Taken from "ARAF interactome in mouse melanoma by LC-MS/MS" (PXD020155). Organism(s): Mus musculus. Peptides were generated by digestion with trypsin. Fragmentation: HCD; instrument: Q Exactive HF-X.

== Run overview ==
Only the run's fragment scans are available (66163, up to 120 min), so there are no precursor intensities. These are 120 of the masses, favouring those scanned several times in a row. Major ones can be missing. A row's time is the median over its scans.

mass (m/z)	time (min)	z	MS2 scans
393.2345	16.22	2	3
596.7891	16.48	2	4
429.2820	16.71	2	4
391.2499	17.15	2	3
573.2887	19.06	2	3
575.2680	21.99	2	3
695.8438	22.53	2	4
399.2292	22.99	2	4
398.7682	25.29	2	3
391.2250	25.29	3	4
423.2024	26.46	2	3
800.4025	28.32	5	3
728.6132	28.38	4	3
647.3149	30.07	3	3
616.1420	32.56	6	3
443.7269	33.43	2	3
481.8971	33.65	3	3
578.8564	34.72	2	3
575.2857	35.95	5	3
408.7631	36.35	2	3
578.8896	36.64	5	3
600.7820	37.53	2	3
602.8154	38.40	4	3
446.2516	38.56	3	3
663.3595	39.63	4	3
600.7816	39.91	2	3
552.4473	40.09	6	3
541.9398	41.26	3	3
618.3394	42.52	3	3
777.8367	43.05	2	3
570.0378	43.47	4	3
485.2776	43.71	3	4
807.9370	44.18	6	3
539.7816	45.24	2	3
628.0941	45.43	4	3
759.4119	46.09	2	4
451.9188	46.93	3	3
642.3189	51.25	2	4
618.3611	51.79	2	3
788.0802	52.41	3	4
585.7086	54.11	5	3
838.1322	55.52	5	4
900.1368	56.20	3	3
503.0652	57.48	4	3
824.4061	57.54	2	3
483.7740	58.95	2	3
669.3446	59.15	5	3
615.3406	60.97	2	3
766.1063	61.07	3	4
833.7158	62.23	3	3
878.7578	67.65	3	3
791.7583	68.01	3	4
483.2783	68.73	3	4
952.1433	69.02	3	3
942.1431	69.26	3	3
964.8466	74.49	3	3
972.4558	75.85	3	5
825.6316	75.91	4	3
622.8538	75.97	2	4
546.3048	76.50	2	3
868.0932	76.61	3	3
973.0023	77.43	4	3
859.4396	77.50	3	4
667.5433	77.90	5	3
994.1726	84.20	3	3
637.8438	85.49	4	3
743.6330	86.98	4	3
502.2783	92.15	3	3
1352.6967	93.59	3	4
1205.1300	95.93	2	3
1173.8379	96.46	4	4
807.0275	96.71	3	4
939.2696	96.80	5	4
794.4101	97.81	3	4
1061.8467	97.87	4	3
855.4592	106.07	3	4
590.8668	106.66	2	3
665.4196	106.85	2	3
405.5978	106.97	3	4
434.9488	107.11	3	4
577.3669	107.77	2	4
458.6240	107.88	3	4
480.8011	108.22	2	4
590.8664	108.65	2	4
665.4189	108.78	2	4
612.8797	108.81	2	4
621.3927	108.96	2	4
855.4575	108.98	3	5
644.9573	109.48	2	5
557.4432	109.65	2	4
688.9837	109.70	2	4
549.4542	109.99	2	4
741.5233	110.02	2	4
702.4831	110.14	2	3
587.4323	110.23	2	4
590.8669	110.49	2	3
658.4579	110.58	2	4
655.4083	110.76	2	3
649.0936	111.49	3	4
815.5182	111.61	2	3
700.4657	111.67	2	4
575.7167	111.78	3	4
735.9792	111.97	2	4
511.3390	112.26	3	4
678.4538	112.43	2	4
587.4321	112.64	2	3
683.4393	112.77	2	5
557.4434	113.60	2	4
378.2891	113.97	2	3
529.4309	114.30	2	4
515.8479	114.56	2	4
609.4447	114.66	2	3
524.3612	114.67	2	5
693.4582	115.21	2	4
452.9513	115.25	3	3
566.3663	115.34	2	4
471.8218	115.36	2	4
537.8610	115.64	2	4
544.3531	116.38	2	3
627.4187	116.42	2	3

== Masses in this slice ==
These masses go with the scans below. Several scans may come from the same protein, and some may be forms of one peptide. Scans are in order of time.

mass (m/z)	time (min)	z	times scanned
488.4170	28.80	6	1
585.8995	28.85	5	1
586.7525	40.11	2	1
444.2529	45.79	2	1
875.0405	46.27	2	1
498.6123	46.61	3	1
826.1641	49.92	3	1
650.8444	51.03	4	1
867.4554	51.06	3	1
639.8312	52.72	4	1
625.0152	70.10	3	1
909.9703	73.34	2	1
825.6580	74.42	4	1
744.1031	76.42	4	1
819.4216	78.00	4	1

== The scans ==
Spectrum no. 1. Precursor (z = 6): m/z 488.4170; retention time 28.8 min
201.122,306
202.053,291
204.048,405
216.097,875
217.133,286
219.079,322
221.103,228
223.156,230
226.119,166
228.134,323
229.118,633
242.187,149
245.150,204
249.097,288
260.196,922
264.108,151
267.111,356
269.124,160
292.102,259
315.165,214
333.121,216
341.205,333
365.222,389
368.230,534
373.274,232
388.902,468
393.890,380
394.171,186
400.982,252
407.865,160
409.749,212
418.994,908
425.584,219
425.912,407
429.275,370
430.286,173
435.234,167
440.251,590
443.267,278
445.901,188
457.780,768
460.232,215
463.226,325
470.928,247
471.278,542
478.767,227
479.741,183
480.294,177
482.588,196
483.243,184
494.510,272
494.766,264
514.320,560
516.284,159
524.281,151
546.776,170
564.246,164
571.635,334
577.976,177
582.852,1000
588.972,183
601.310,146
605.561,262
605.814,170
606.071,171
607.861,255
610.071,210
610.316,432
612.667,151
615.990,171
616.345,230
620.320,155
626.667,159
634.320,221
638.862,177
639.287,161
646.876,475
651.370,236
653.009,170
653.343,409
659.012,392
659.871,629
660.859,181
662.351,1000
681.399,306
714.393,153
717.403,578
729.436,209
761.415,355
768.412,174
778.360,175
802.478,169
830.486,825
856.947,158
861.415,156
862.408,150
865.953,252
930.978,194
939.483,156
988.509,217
Explained peaks: -
Match: unidentified

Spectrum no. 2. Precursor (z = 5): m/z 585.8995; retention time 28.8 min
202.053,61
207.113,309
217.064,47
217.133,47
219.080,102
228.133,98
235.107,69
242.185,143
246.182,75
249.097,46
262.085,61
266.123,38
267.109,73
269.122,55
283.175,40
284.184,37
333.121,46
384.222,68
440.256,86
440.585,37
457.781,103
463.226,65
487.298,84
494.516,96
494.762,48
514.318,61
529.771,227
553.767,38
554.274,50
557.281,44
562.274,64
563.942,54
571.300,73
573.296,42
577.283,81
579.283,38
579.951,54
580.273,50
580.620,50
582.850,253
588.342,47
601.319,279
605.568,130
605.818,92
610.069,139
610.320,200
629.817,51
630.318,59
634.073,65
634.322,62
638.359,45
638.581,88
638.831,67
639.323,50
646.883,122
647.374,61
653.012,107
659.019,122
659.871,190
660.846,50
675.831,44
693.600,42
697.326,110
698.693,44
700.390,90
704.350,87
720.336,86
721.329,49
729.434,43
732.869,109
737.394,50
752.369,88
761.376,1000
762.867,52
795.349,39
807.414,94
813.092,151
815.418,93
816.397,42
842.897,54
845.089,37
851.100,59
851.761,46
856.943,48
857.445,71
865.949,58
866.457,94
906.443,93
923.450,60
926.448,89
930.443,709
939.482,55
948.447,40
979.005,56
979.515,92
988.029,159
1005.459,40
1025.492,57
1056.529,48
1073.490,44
Explained peaks: -
Match: unassigned

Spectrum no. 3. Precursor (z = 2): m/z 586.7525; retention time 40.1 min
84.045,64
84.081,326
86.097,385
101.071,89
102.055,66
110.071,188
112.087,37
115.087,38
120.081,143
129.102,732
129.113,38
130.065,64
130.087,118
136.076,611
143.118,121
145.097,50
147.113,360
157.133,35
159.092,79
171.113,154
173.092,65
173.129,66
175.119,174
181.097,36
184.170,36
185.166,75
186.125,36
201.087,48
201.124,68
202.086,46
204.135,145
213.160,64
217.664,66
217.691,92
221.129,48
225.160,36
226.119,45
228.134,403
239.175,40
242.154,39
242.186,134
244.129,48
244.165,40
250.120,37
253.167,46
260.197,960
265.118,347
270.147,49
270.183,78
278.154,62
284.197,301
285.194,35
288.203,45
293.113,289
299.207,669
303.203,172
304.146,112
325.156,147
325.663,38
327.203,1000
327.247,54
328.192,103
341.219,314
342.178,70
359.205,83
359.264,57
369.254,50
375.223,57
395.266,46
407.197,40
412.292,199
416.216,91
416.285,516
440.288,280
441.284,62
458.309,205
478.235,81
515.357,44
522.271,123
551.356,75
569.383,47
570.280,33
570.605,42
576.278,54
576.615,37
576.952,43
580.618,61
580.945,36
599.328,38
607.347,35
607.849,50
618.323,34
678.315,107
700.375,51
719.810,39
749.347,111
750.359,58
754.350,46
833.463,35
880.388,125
Explained peaks:
147.11 → y1
278.15 → y2
407.20 → y3
478.24 → y4
304.15 → y5^2
678.32 → y6
749.35 → y7
880.39 → y8
293.11 → b2
129.10 → y1-H2O
130.09 → y1-NH3
265.12 → a2
84.05 → immonium E-H2O
84.08 → immonium K-NH3
102.06 → immonium E
136.08 → immonium Y
Match: YEMAAEAEMK (confidence 0.99)
Source protein: Replication factor C subunit 1 (Rfc1, P35601)

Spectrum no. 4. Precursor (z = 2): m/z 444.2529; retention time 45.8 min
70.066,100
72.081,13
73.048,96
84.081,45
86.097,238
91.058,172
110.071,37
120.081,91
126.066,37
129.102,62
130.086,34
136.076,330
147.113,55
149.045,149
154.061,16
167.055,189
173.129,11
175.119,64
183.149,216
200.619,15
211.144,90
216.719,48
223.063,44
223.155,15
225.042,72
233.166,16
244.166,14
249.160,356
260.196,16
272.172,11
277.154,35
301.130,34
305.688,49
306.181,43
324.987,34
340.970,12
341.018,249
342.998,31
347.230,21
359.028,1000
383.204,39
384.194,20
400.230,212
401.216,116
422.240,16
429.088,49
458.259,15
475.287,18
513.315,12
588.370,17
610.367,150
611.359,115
Explained peaks:
147.11 → y1
244.17 → y2
611.36 → y6
306.18 → y6^2
277.15 → b2
129.10 → y1-H2O
130.09 → y1-NH3
249.16 → a2
70.07 → immonium P
72.08 → immonium V
84.08 → immonium K-NH3
86.10 → immonium L/I
136.08 → immonium Y
Match: YLPGVNPK (confidence 0.85)
Source protein: Serine/threonine-protein kinase MAK (Mak, Q04859)

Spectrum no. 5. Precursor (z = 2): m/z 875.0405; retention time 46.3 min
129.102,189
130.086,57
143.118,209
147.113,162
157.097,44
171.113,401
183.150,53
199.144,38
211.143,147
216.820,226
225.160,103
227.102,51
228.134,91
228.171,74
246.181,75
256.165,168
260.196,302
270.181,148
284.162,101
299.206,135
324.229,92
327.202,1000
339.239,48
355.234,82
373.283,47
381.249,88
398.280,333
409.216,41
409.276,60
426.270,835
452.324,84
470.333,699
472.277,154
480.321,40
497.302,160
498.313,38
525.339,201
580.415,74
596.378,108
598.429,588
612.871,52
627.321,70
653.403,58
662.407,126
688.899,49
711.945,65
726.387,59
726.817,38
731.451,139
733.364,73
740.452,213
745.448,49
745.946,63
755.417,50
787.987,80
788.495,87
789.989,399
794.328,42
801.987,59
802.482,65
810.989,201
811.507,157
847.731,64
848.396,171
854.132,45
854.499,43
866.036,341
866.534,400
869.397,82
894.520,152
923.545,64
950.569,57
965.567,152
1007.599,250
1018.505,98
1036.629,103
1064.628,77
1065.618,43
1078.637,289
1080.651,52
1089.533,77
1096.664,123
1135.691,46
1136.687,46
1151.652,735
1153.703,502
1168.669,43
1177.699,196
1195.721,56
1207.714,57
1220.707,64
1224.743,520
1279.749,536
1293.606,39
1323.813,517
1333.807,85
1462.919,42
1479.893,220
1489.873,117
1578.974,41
Explained peaks:
147.11 → y1
260.20 → y2
373.28 → y3
470.33 → y4
598.43 → y5
1096.66 → y10
1153.70 → y11
1224.74 → y12
612.87 → y12^2
1323.81 → y13
662.41 → y13^2
711.95 → y14^2
1479.89 → y15
740.45 → y15^2
1578.97 → y16
789.99 → y16^2
171.11 → b2
270.18 → b3
327.20 → b4
426.27 → b5
525.34 → b6
596.38 → b7
653.40 → b8
923.55 → b11
1036.63 → b12
1151.65 → b13
1279.75 → b14
688.90 → b15^2
1489.87 → b16
745.45 → b16^2
801.99 → b17^2
129.10 → y1-H2O
130.09 → y1-NH3
452.32 → y4-H2O
1135.69 → y11-H2O
1136.69 → y11-NH3
1207.71 → y12-NH3
731.45 → y15-H2O^2
143.12 → a2
299.21 → a4
866.04 → prec-H2O^2
866.53 → prec-NH3^2
157.10 → VG internal
183.15 → PI-CO internal
199.14 → VV internal
211.14 → PI internal
228.13 → VAG internal
256.17 → VVG internal
324.23 → PIL internal
339.24 → KPI internal
355.23 → VVGV internal
745.95 → b16^2+i
802.48 → b17^2+i
Match: AVVGVVAGGGRIDKPILK (confidence 0.99)
Source protein: Large ribosomal subunit protein uL2 (Rpl8, P62918)

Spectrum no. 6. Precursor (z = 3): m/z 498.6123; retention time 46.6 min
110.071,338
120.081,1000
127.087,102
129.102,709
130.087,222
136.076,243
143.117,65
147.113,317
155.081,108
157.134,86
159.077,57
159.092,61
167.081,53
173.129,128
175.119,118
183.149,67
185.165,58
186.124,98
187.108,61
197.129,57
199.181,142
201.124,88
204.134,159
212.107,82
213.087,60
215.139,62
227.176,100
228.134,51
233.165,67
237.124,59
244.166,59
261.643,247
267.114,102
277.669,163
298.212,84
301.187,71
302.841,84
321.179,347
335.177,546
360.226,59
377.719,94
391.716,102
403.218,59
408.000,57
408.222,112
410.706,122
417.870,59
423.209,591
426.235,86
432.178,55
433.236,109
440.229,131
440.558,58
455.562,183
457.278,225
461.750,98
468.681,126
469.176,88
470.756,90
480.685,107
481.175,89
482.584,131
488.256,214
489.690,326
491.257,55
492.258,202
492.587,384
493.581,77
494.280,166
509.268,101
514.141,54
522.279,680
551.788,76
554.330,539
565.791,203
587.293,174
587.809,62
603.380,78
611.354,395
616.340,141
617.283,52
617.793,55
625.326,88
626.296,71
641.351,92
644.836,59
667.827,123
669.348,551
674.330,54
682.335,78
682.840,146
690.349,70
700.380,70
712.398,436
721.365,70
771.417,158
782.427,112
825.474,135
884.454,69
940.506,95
Explained peaks:
147.11 → y1
204.13 → y2
360.23 → y4
457.28 → y5
554.33 → y6
277.67 → y6^2
611.35 → y7
712.40 → y8
825.47 → y9
423.21 → b3
212.11 → b3^2
522.28 → b4
261.64 → b4^2
669.35 → b5
335.18 → b5^2
782.43 → b6
391.72 → b6^2
940.51 → b8
470.76 → b8^2
129.10 → y1-H2O
130.09 → y1-NH3
186.12 → y2-H2O
187.11 → y2-NH3
433.24 → b7-H2O^2
461.75 → b8-H2O^2
587.81 → b11-NH3^2
494.28 → a4
641.35 → a5
127.09 → GP-CO internal
155.08 → GP internal
159.08 → TG internal
197.13 → LT-H2O internal
215.14 → LT internal
408.22 → PPGVG internal
110.07 → immonium H
120.08 → immonium F
Match: [+42.0106]-SRHVFLTGPPGVGK (confidence 0.99)
Source protein: Cancer-related nucleoside-triphosphatase homolog (Ntpcr, Q9CQA9)

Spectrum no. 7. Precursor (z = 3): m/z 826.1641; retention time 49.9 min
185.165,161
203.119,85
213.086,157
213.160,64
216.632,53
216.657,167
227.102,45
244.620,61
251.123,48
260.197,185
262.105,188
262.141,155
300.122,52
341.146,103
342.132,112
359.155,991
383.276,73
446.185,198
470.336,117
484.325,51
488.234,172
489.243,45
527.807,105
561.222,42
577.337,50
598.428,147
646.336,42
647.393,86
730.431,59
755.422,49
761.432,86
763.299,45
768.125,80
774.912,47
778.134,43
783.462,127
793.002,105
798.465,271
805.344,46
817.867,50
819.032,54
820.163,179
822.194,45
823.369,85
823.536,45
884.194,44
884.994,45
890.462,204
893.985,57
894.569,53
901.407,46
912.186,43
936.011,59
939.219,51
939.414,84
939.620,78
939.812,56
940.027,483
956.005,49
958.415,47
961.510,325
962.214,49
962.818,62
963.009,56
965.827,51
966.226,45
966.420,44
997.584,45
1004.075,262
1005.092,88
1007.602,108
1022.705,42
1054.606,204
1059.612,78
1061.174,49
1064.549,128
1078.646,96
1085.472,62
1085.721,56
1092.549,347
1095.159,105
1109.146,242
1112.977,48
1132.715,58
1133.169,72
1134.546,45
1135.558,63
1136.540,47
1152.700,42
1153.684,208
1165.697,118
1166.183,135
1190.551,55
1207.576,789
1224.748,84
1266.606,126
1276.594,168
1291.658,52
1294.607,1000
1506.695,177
Relative to scan 5, the neutral mass is about 727.40 Da heavier. Shared peaks include scan 5's y2, y4, y5 and y12. Shifted by that mass, divided by the ion's charge: scan 5's b3 to 997.58 (b10 here), b4 to 1054.61 (b11 here), b5 to 1153.68 (b12 here), b16^2 to 1109.15 (b23^2 here), b17^2 to 1165.70 (b24^2 here).
Explained peaks:
260.20 → y2
470.34 → y4
598.43 → y5
1224.75 → y12
213.16 → b2
997.58 → b10
1054.61 → b11
527.81 → b11^2
1153.68 → b12
577.34 → b12^2
940.03 → b20^2
1004.08 → b21^2
1109.15 → b23^2
1165.70 → b24^2
185.17 → a2
820.16 → prec-H2O^3
Match: VISSANRAVVGVVAGGGRIDKPILK (confidence 0.90)
Source protein: Large ribosomal subunit protein uL2 (Rpl8, P62918)
Another precursor seems to contribute: RIITYNEAMDSPDQ [z=2] - y2 262.11, y3 359.16, b3 383.28, b4 484.33, b5 647.39, b6 761.43, y7 763.30, b8 961.51, b9 1092.55, b10 1207.58, b11 1294.61, b13 1506.70

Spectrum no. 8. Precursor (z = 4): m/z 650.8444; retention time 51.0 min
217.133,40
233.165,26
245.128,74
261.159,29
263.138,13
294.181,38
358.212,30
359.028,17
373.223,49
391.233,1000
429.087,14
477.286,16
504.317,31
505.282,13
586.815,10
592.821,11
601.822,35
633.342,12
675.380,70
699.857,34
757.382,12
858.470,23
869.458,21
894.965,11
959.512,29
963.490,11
Explained peaks:
294.18 → y2
675.38 → y6
869.46 → y8
586.82 → y11^2
699.86 → y13^2
757.38 → y14^2
858.47 → b8
959.51 → b9
601.82 → b11^2
894.97 → b17^2
963.49 → b18^2
592.82 → b11-H2O^2
Match: LDRLTSTATKDPEGFVGHPVNAFK (confidence 0.90)
Source protein: Prolyl 4-hydroxylase subunit alpha-1 (P4ha1, Q60715)

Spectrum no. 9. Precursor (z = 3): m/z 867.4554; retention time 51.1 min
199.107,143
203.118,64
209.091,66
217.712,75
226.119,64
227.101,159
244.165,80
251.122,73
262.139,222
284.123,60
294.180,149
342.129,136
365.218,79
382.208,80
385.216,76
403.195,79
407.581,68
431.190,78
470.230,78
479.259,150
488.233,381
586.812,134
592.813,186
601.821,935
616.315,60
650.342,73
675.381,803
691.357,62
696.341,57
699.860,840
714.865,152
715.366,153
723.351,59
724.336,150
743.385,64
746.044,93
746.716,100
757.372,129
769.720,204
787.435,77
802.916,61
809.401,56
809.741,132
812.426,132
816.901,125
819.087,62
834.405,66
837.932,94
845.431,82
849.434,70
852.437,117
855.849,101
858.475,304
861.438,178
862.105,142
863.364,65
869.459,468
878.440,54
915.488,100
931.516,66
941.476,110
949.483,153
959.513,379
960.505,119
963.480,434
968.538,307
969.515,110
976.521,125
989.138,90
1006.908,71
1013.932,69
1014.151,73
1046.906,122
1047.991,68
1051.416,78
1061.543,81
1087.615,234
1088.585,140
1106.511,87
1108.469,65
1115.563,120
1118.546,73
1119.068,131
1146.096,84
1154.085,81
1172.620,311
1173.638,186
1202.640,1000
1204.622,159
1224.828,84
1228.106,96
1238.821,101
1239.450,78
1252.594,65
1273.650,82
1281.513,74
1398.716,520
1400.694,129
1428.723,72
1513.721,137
The same neutral mass as scan 8, at another charge and at about the same time. Recurring here: that scan's b11^2, b18^2, y2, y6, y8, y11^2, y13^2 and y14^2.
Explained peaks:
294.18 → y2
365.22 → y3
479.26 → y4
675.38 → y6
812.43 → y7
869.46 → y8
968.54 → y9
1172.62 → y11
586.81 → y11^2
1398.72 → y13
699.86 → y13^2
1513.72 → y14
757.37 → y14^2
385.22 → b3
787.44 → b7
858.48 → b8
959.51 → b9
1087.62 → b10
1202.64 → b11
601.82 → b11^2
650.34 → b12^2
1428.72 → b13
714.87 → b13^2
743.39 → b14^2
816.90 → b15^2
963.48 → b18^2
1061.54 → b20^2
1154.09 → b22^2
852.44 → y8-NH3
691.36 → y13-NH3^2
949.48 → y18-NH3^2
592.81 → b11-H2O^2
931.52 → a9
861.44 → prec-H2O^3
199.11 → PE-CO internal
209.09 → PE-H2O internal
227.10 → PE internal
284.12 → PEG internal
342.13 → DPE internal
382.21 → PVNA internal
431.19 → PEGF internal
715.37 → b13^2+i
Match: LDRLTSTATKDPEGFVGHPVNAFK (confidence 0.99)
Source protein: Prolyl 4-hydroxylase subunit alpha-1 (P4ha1, Q60715)

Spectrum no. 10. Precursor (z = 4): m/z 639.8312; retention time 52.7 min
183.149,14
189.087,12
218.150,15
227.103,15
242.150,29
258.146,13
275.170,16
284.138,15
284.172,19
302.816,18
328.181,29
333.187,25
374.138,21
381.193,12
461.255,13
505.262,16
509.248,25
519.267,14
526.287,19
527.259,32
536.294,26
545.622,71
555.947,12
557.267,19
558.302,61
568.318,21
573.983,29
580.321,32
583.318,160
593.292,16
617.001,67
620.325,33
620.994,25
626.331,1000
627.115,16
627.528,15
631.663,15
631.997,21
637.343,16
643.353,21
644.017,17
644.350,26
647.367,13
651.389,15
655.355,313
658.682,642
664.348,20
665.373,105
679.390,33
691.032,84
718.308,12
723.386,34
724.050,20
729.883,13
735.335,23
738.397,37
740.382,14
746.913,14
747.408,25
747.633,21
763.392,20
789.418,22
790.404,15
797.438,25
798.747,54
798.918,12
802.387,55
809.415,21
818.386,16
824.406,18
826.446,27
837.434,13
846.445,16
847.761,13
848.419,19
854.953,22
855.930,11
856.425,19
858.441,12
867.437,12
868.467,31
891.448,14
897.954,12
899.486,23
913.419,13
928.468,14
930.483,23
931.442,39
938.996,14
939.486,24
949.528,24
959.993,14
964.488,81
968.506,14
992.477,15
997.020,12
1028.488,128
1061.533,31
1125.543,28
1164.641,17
Explained peaks:
284.17 → y2
568.32 → y5
665.37 → y6
333.19 → y6^2
949.53 → y9
1164.64 → y11
746.91 → y14^2
797.44 → y15^2
854.95 → y16^2
968.51 → y18^2
242.15 → b2
735.34 → b6
848.42 → b7
738.40 → y14-NH3^2
846.45 → y16-NH3^2
959.99 → y18-NH3^2
718.31 → b6-NH3
824.41 → b15-NH3^2
Match: LQDTYNLDTNTISKGNLPGVQHK (confidence 0.90)
Source protein: Prolyl 4-hydroxylase subunit alpha-1 (P4ha1, Q60715)

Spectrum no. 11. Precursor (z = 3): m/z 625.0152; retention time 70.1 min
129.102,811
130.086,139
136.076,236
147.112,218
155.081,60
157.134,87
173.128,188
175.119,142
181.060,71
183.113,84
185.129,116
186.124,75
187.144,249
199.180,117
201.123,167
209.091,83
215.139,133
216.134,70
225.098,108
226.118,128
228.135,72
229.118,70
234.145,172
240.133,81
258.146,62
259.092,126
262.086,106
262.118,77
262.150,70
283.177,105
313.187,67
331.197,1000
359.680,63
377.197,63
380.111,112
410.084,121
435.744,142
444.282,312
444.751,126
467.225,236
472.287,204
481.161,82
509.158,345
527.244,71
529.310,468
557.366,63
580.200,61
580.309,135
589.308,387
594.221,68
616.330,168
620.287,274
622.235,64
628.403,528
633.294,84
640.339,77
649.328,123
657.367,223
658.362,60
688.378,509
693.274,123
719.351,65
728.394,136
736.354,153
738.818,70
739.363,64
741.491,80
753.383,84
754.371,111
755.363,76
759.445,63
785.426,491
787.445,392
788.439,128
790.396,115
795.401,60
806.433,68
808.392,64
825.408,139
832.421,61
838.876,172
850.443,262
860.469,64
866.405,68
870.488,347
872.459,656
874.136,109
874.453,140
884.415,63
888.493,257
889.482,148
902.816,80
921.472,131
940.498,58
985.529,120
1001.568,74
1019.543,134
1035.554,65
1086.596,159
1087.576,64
Explained peaks:
175.12 → y1
262.15 → y2
472.29 → y4
529.31 → y5
657.37 → y6
785.43 → y8
872.46 → y9
985.53 → y10
1086.60 → y11
589.31 → b5
688.38 → b6
787.45 → b7
888.49 → b8
444.75 → b8^2
1001.57 → b9
228.14 → y4-NH3^2
640.34 → y6-NH3
850.44 → y17-NH3^2
870.49 → b8-H2O
435.74 → b8-H2O^2
759.45 → a7
240.13 → LSG-H2O internal
258.15 → LSG internal
Match: RIGFDVVTLSGAQGPLSR (confidence 0.99)
Source protein: Cancer-related nucleoside-triphosphatase homolog (Ntpcr, Q9CQA9)
Another precursor seems to contribute: HSLEISSALNM[+15.9949]FNIAPHGPDISK [z=4] - y1 147.11, b2 225.10, y2 234.15, b4 467.23, b5 580.31, y6 616.33, y7 753.38, b7 754.37, b8 825.41, y9 921.47

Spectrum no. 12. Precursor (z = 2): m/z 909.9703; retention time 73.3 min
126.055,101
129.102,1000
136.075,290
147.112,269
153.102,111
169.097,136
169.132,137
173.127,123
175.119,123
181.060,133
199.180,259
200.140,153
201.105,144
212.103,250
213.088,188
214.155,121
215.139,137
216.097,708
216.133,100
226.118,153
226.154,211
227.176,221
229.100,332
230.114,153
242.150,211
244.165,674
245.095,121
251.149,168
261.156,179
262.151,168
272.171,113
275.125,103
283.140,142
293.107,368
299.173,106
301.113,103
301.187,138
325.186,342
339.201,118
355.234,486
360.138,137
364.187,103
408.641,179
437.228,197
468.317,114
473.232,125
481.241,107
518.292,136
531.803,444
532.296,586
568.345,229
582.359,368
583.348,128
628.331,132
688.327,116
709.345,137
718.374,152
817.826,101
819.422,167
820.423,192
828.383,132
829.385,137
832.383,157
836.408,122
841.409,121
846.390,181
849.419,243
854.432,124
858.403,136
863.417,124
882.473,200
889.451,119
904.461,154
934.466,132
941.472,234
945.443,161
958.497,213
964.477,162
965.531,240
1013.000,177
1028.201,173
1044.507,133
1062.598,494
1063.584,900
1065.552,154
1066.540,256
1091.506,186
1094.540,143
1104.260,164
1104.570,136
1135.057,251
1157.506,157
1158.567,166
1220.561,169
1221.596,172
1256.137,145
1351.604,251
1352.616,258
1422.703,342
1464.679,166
Explained peaks:
147.11 → y1
261.16 → y2
518.29 → y4
718.37 → y6
849.42 → y7
1220.56 → y10
1351.60 → y11
1464.68 → y12
227.18 → b2
355.23 → b3
468.32 → b4
129.10 → y1-H2O
832.38 → y7-NH3
473.23 → y8-NH3^2
199.18 → a2
1352.62 → y11+i
Match: LIQLMEEIMAEKENK (confidence 0.90)
Source protein: Probable ATP-dependent RNA helicase DDX17 (Ddx17, Q501J6)

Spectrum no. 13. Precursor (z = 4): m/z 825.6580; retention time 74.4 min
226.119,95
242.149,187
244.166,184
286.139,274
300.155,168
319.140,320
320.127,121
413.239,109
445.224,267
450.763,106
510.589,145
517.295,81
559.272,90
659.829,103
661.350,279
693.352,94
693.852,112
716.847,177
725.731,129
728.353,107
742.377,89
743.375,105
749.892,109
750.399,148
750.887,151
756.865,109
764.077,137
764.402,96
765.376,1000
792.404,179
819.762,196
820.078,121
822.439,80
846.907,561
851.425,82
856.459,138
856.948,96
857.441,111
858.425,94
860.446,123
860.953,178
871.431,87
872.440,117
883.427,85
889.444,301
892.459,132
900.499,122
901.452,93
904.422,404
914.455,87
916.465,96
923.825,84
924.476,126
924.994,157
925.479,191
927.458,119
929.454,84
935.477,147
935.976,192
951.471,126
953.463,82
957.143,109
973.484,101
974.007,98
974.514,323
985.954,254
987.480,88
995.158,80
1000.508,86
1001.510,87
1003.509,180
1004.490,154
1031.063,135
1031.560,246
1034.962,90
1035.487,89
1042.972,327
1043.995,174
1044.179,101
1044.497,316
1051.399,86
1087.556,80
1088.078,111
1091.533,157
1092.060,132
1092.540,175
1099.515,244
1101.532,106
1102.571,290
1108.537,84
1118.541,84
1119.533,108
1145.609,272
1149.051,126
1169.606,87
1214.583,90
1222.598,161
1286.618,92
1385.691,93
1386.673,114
Explained peaks:
450.76 → y7^2
659.83 → y11^2
716.85 → y12^2
765.38 → y13^2
510.59 → y13^3
846.91 → y14^2
904.42 → y15^2
985.95 → y16^2
1042.97 → y17^2
1099.52 → y18^2
1149.05 → y19^2
1222.60 → y20^2
1286.62 → y21^2
929.45 → y23^3
286.14 → b3
728.35 → b7
1003.51 → b9
1102.57 → b10
1214.58 → y10-NH3
756.87 → y13-NH3^2
Match: GLDVEDVKFVINYDYPNSSEDYVHRIGR (confidence 0.99)
Source protein: Probable ATP-dependent RNA helicase DDX17 (Ddx17, Q501J6)

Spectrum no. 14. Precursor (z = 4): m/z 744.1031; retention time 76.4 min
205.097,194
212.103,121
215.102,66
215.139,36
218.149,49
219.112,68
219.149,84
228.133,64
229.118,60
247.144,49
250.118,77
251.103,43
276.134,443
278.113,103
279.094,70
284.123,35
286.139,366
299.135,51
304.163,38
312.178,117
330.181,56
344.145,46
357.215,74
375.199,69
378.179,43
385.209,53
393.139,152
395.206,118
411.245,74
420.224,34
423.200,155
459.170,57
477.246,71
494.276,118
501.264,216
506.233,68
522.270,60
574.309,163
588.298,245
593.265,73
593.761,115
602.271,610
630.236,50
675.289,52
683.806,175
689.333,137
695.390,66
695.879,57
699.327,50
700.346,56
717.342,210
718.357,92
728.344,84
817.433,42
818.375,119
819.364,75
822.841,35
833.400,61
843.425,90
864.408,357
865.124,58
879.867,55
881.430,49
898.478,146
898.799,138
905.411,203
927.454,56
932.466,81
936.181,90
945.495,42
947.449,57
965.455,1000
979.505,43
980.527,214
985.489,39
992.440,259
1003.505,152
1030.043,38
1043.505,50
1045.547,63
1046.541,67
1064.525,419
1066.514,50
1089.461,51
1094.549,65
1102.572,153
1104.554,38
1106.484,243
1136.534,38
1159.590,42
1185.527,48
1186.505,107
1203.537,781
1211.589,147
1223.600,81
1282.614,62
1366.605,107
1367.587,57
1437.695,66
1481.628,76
Compared with scan 13, the neutral mass is about 326.22 Da lighter. Shared peaks include that scan's b3, b7, b9 and b10. Moved by the same mass, divided by the ion's charge: scan 13's y13^2 to 602.27 (y10^2 here), y14^2 to 683.81 (y11^2 here), y16^2 to 822.84 (y13^2 here), y17^2 to 879.87 (y14^2 here).
Explained peaks:
312.18 → y2
411.25 → y3
574.31 → y4
689.33 → y5
818.38 → y6
905.41 → y7
992.44 → y8
1106.48 → y9
1203.54 → y10
602.27 → y10^2
1366.61 → y11
683.81 → y11^2
1481.63 → y12
822.84 → y13^2
879.87 → y14^2
286.14 → b3
385.21 → b4
728.34 → b7
1003.51 → b9
1102.57 → b10
1089.46 → y9-NH3
1185.53 → y10-H2O
1186.51 → y10-NH3
593.27 → y10-H2O^2
593.76 → y10-NH3^2
675.29 → y11-NH3^2
985.49 → b9-H2O
357.22 → a4
700.35 → a7
299.14 → PNS internal
344.15 → DVE internal
393.14 → NYD internal
459.17 → DVED internal
630.24 → PNSSED internal
Match: GLDVEDVKFVINYDYPNSSEDYVHR (confidence 0.99)
Source protein: Probable ATP-dependent RNA helicase DDX17 (Ddx17, Q501J6)

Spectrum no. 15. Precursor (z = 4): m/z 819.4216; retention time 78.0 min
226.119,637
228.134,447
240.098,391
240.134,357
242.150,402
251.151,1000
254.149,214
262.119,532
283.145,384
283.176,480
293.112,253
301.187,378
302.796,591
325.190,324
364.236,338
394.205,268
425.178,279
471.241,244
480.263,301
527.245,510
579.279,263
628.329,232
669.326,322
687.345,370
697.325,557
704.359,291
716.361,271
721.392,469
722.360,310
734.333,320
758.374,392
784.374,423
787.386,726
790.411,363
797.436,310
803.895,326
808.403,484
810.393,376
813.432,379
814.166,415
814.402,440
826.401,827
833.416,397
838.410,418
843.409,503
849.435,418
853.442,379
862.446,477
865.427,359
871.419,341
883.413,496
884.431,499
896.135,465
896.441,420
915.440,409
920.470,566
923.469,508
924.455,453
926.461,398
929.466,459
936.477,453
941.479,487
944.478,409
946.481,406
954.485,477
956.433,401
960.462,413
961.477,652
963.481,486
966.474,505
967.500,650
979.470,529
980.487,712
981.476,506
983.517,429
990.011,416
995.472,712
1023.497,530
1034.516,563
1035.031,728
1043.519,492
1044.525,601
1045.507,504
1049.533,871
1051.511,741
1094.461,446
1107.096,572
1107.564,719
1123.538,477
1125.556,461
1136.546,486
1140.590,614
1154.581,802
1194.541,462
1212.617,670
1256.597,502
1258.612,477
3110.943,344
Explained peaks: -
Match: not identified

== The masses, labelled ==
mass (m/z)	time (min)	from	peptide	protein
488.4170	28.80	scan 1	unknown	-
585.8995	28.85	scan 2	unknown	-
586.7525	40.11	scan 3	YEMAAEAEMK	Rfc1
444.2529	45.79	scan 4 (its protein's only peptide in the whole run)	YLPGVNPK	Mak (rests on one peptide)
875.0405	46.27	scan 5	AVVGVVAGGGRIDKPILK	Rpl8
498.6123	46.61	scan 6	[+42.0106]-SRHVFLTGPPGVGK	Ntpcr
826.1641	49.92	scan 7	VISSANRAVVGVVAGGGRIDKPILK	Rpl8
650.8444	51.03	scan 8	LDRLTSTATKDPEGFVGHPVNAFK	P4ha1
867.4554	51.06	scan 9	LDRLTSTATKDPEGFVGHPVNAFK	P4ha1
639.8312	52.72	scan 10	LQDTYNLDTNTISKGNLPGVQHK	P4ha1
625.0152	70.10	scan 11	RIGFDVVTLSGAQGPLSR	Ntpcr
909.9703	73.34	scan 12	LIQLMEEIMAEKENK	Ddx17
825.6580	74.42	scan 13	GLDVEDVKFVINYDYPNSSEDYVHRIGR	Ddx17
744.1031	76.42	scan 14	GLDVEDVKFVINYDYPNSSEDYVHR	Ddx17
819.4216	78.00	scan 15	unknown	-

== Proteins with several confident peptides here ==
- Scans 5 and 7: 2 peptides of Large ribosomal subunit protein uL2 (Rpl8, P62918). These scans cover residues 157-181 of its 257 residues.
- Scans 6 and 11: 2 peptides of Cancer-related nucleoside-triphosphatase homolog (Ntpcr, Q9CQA9). These scans cover residues 2-15 and 47-64 of its 190 residues.
- Scans 8, 9 and 10: 2 peptides of Prolyl 4-hydroxylase subunit alpha-1 (P4ha1, Q60715). These scans cover residues 63-86 and 137-159 of its 534 residues.
- Scans 12, 13 and 14: 3 peptides of Probable ATP-dependent RNA helicase DDX17 (Ddx17, Q501J6). These scans cover residues 327-341 and 402-429 of its 650 residues.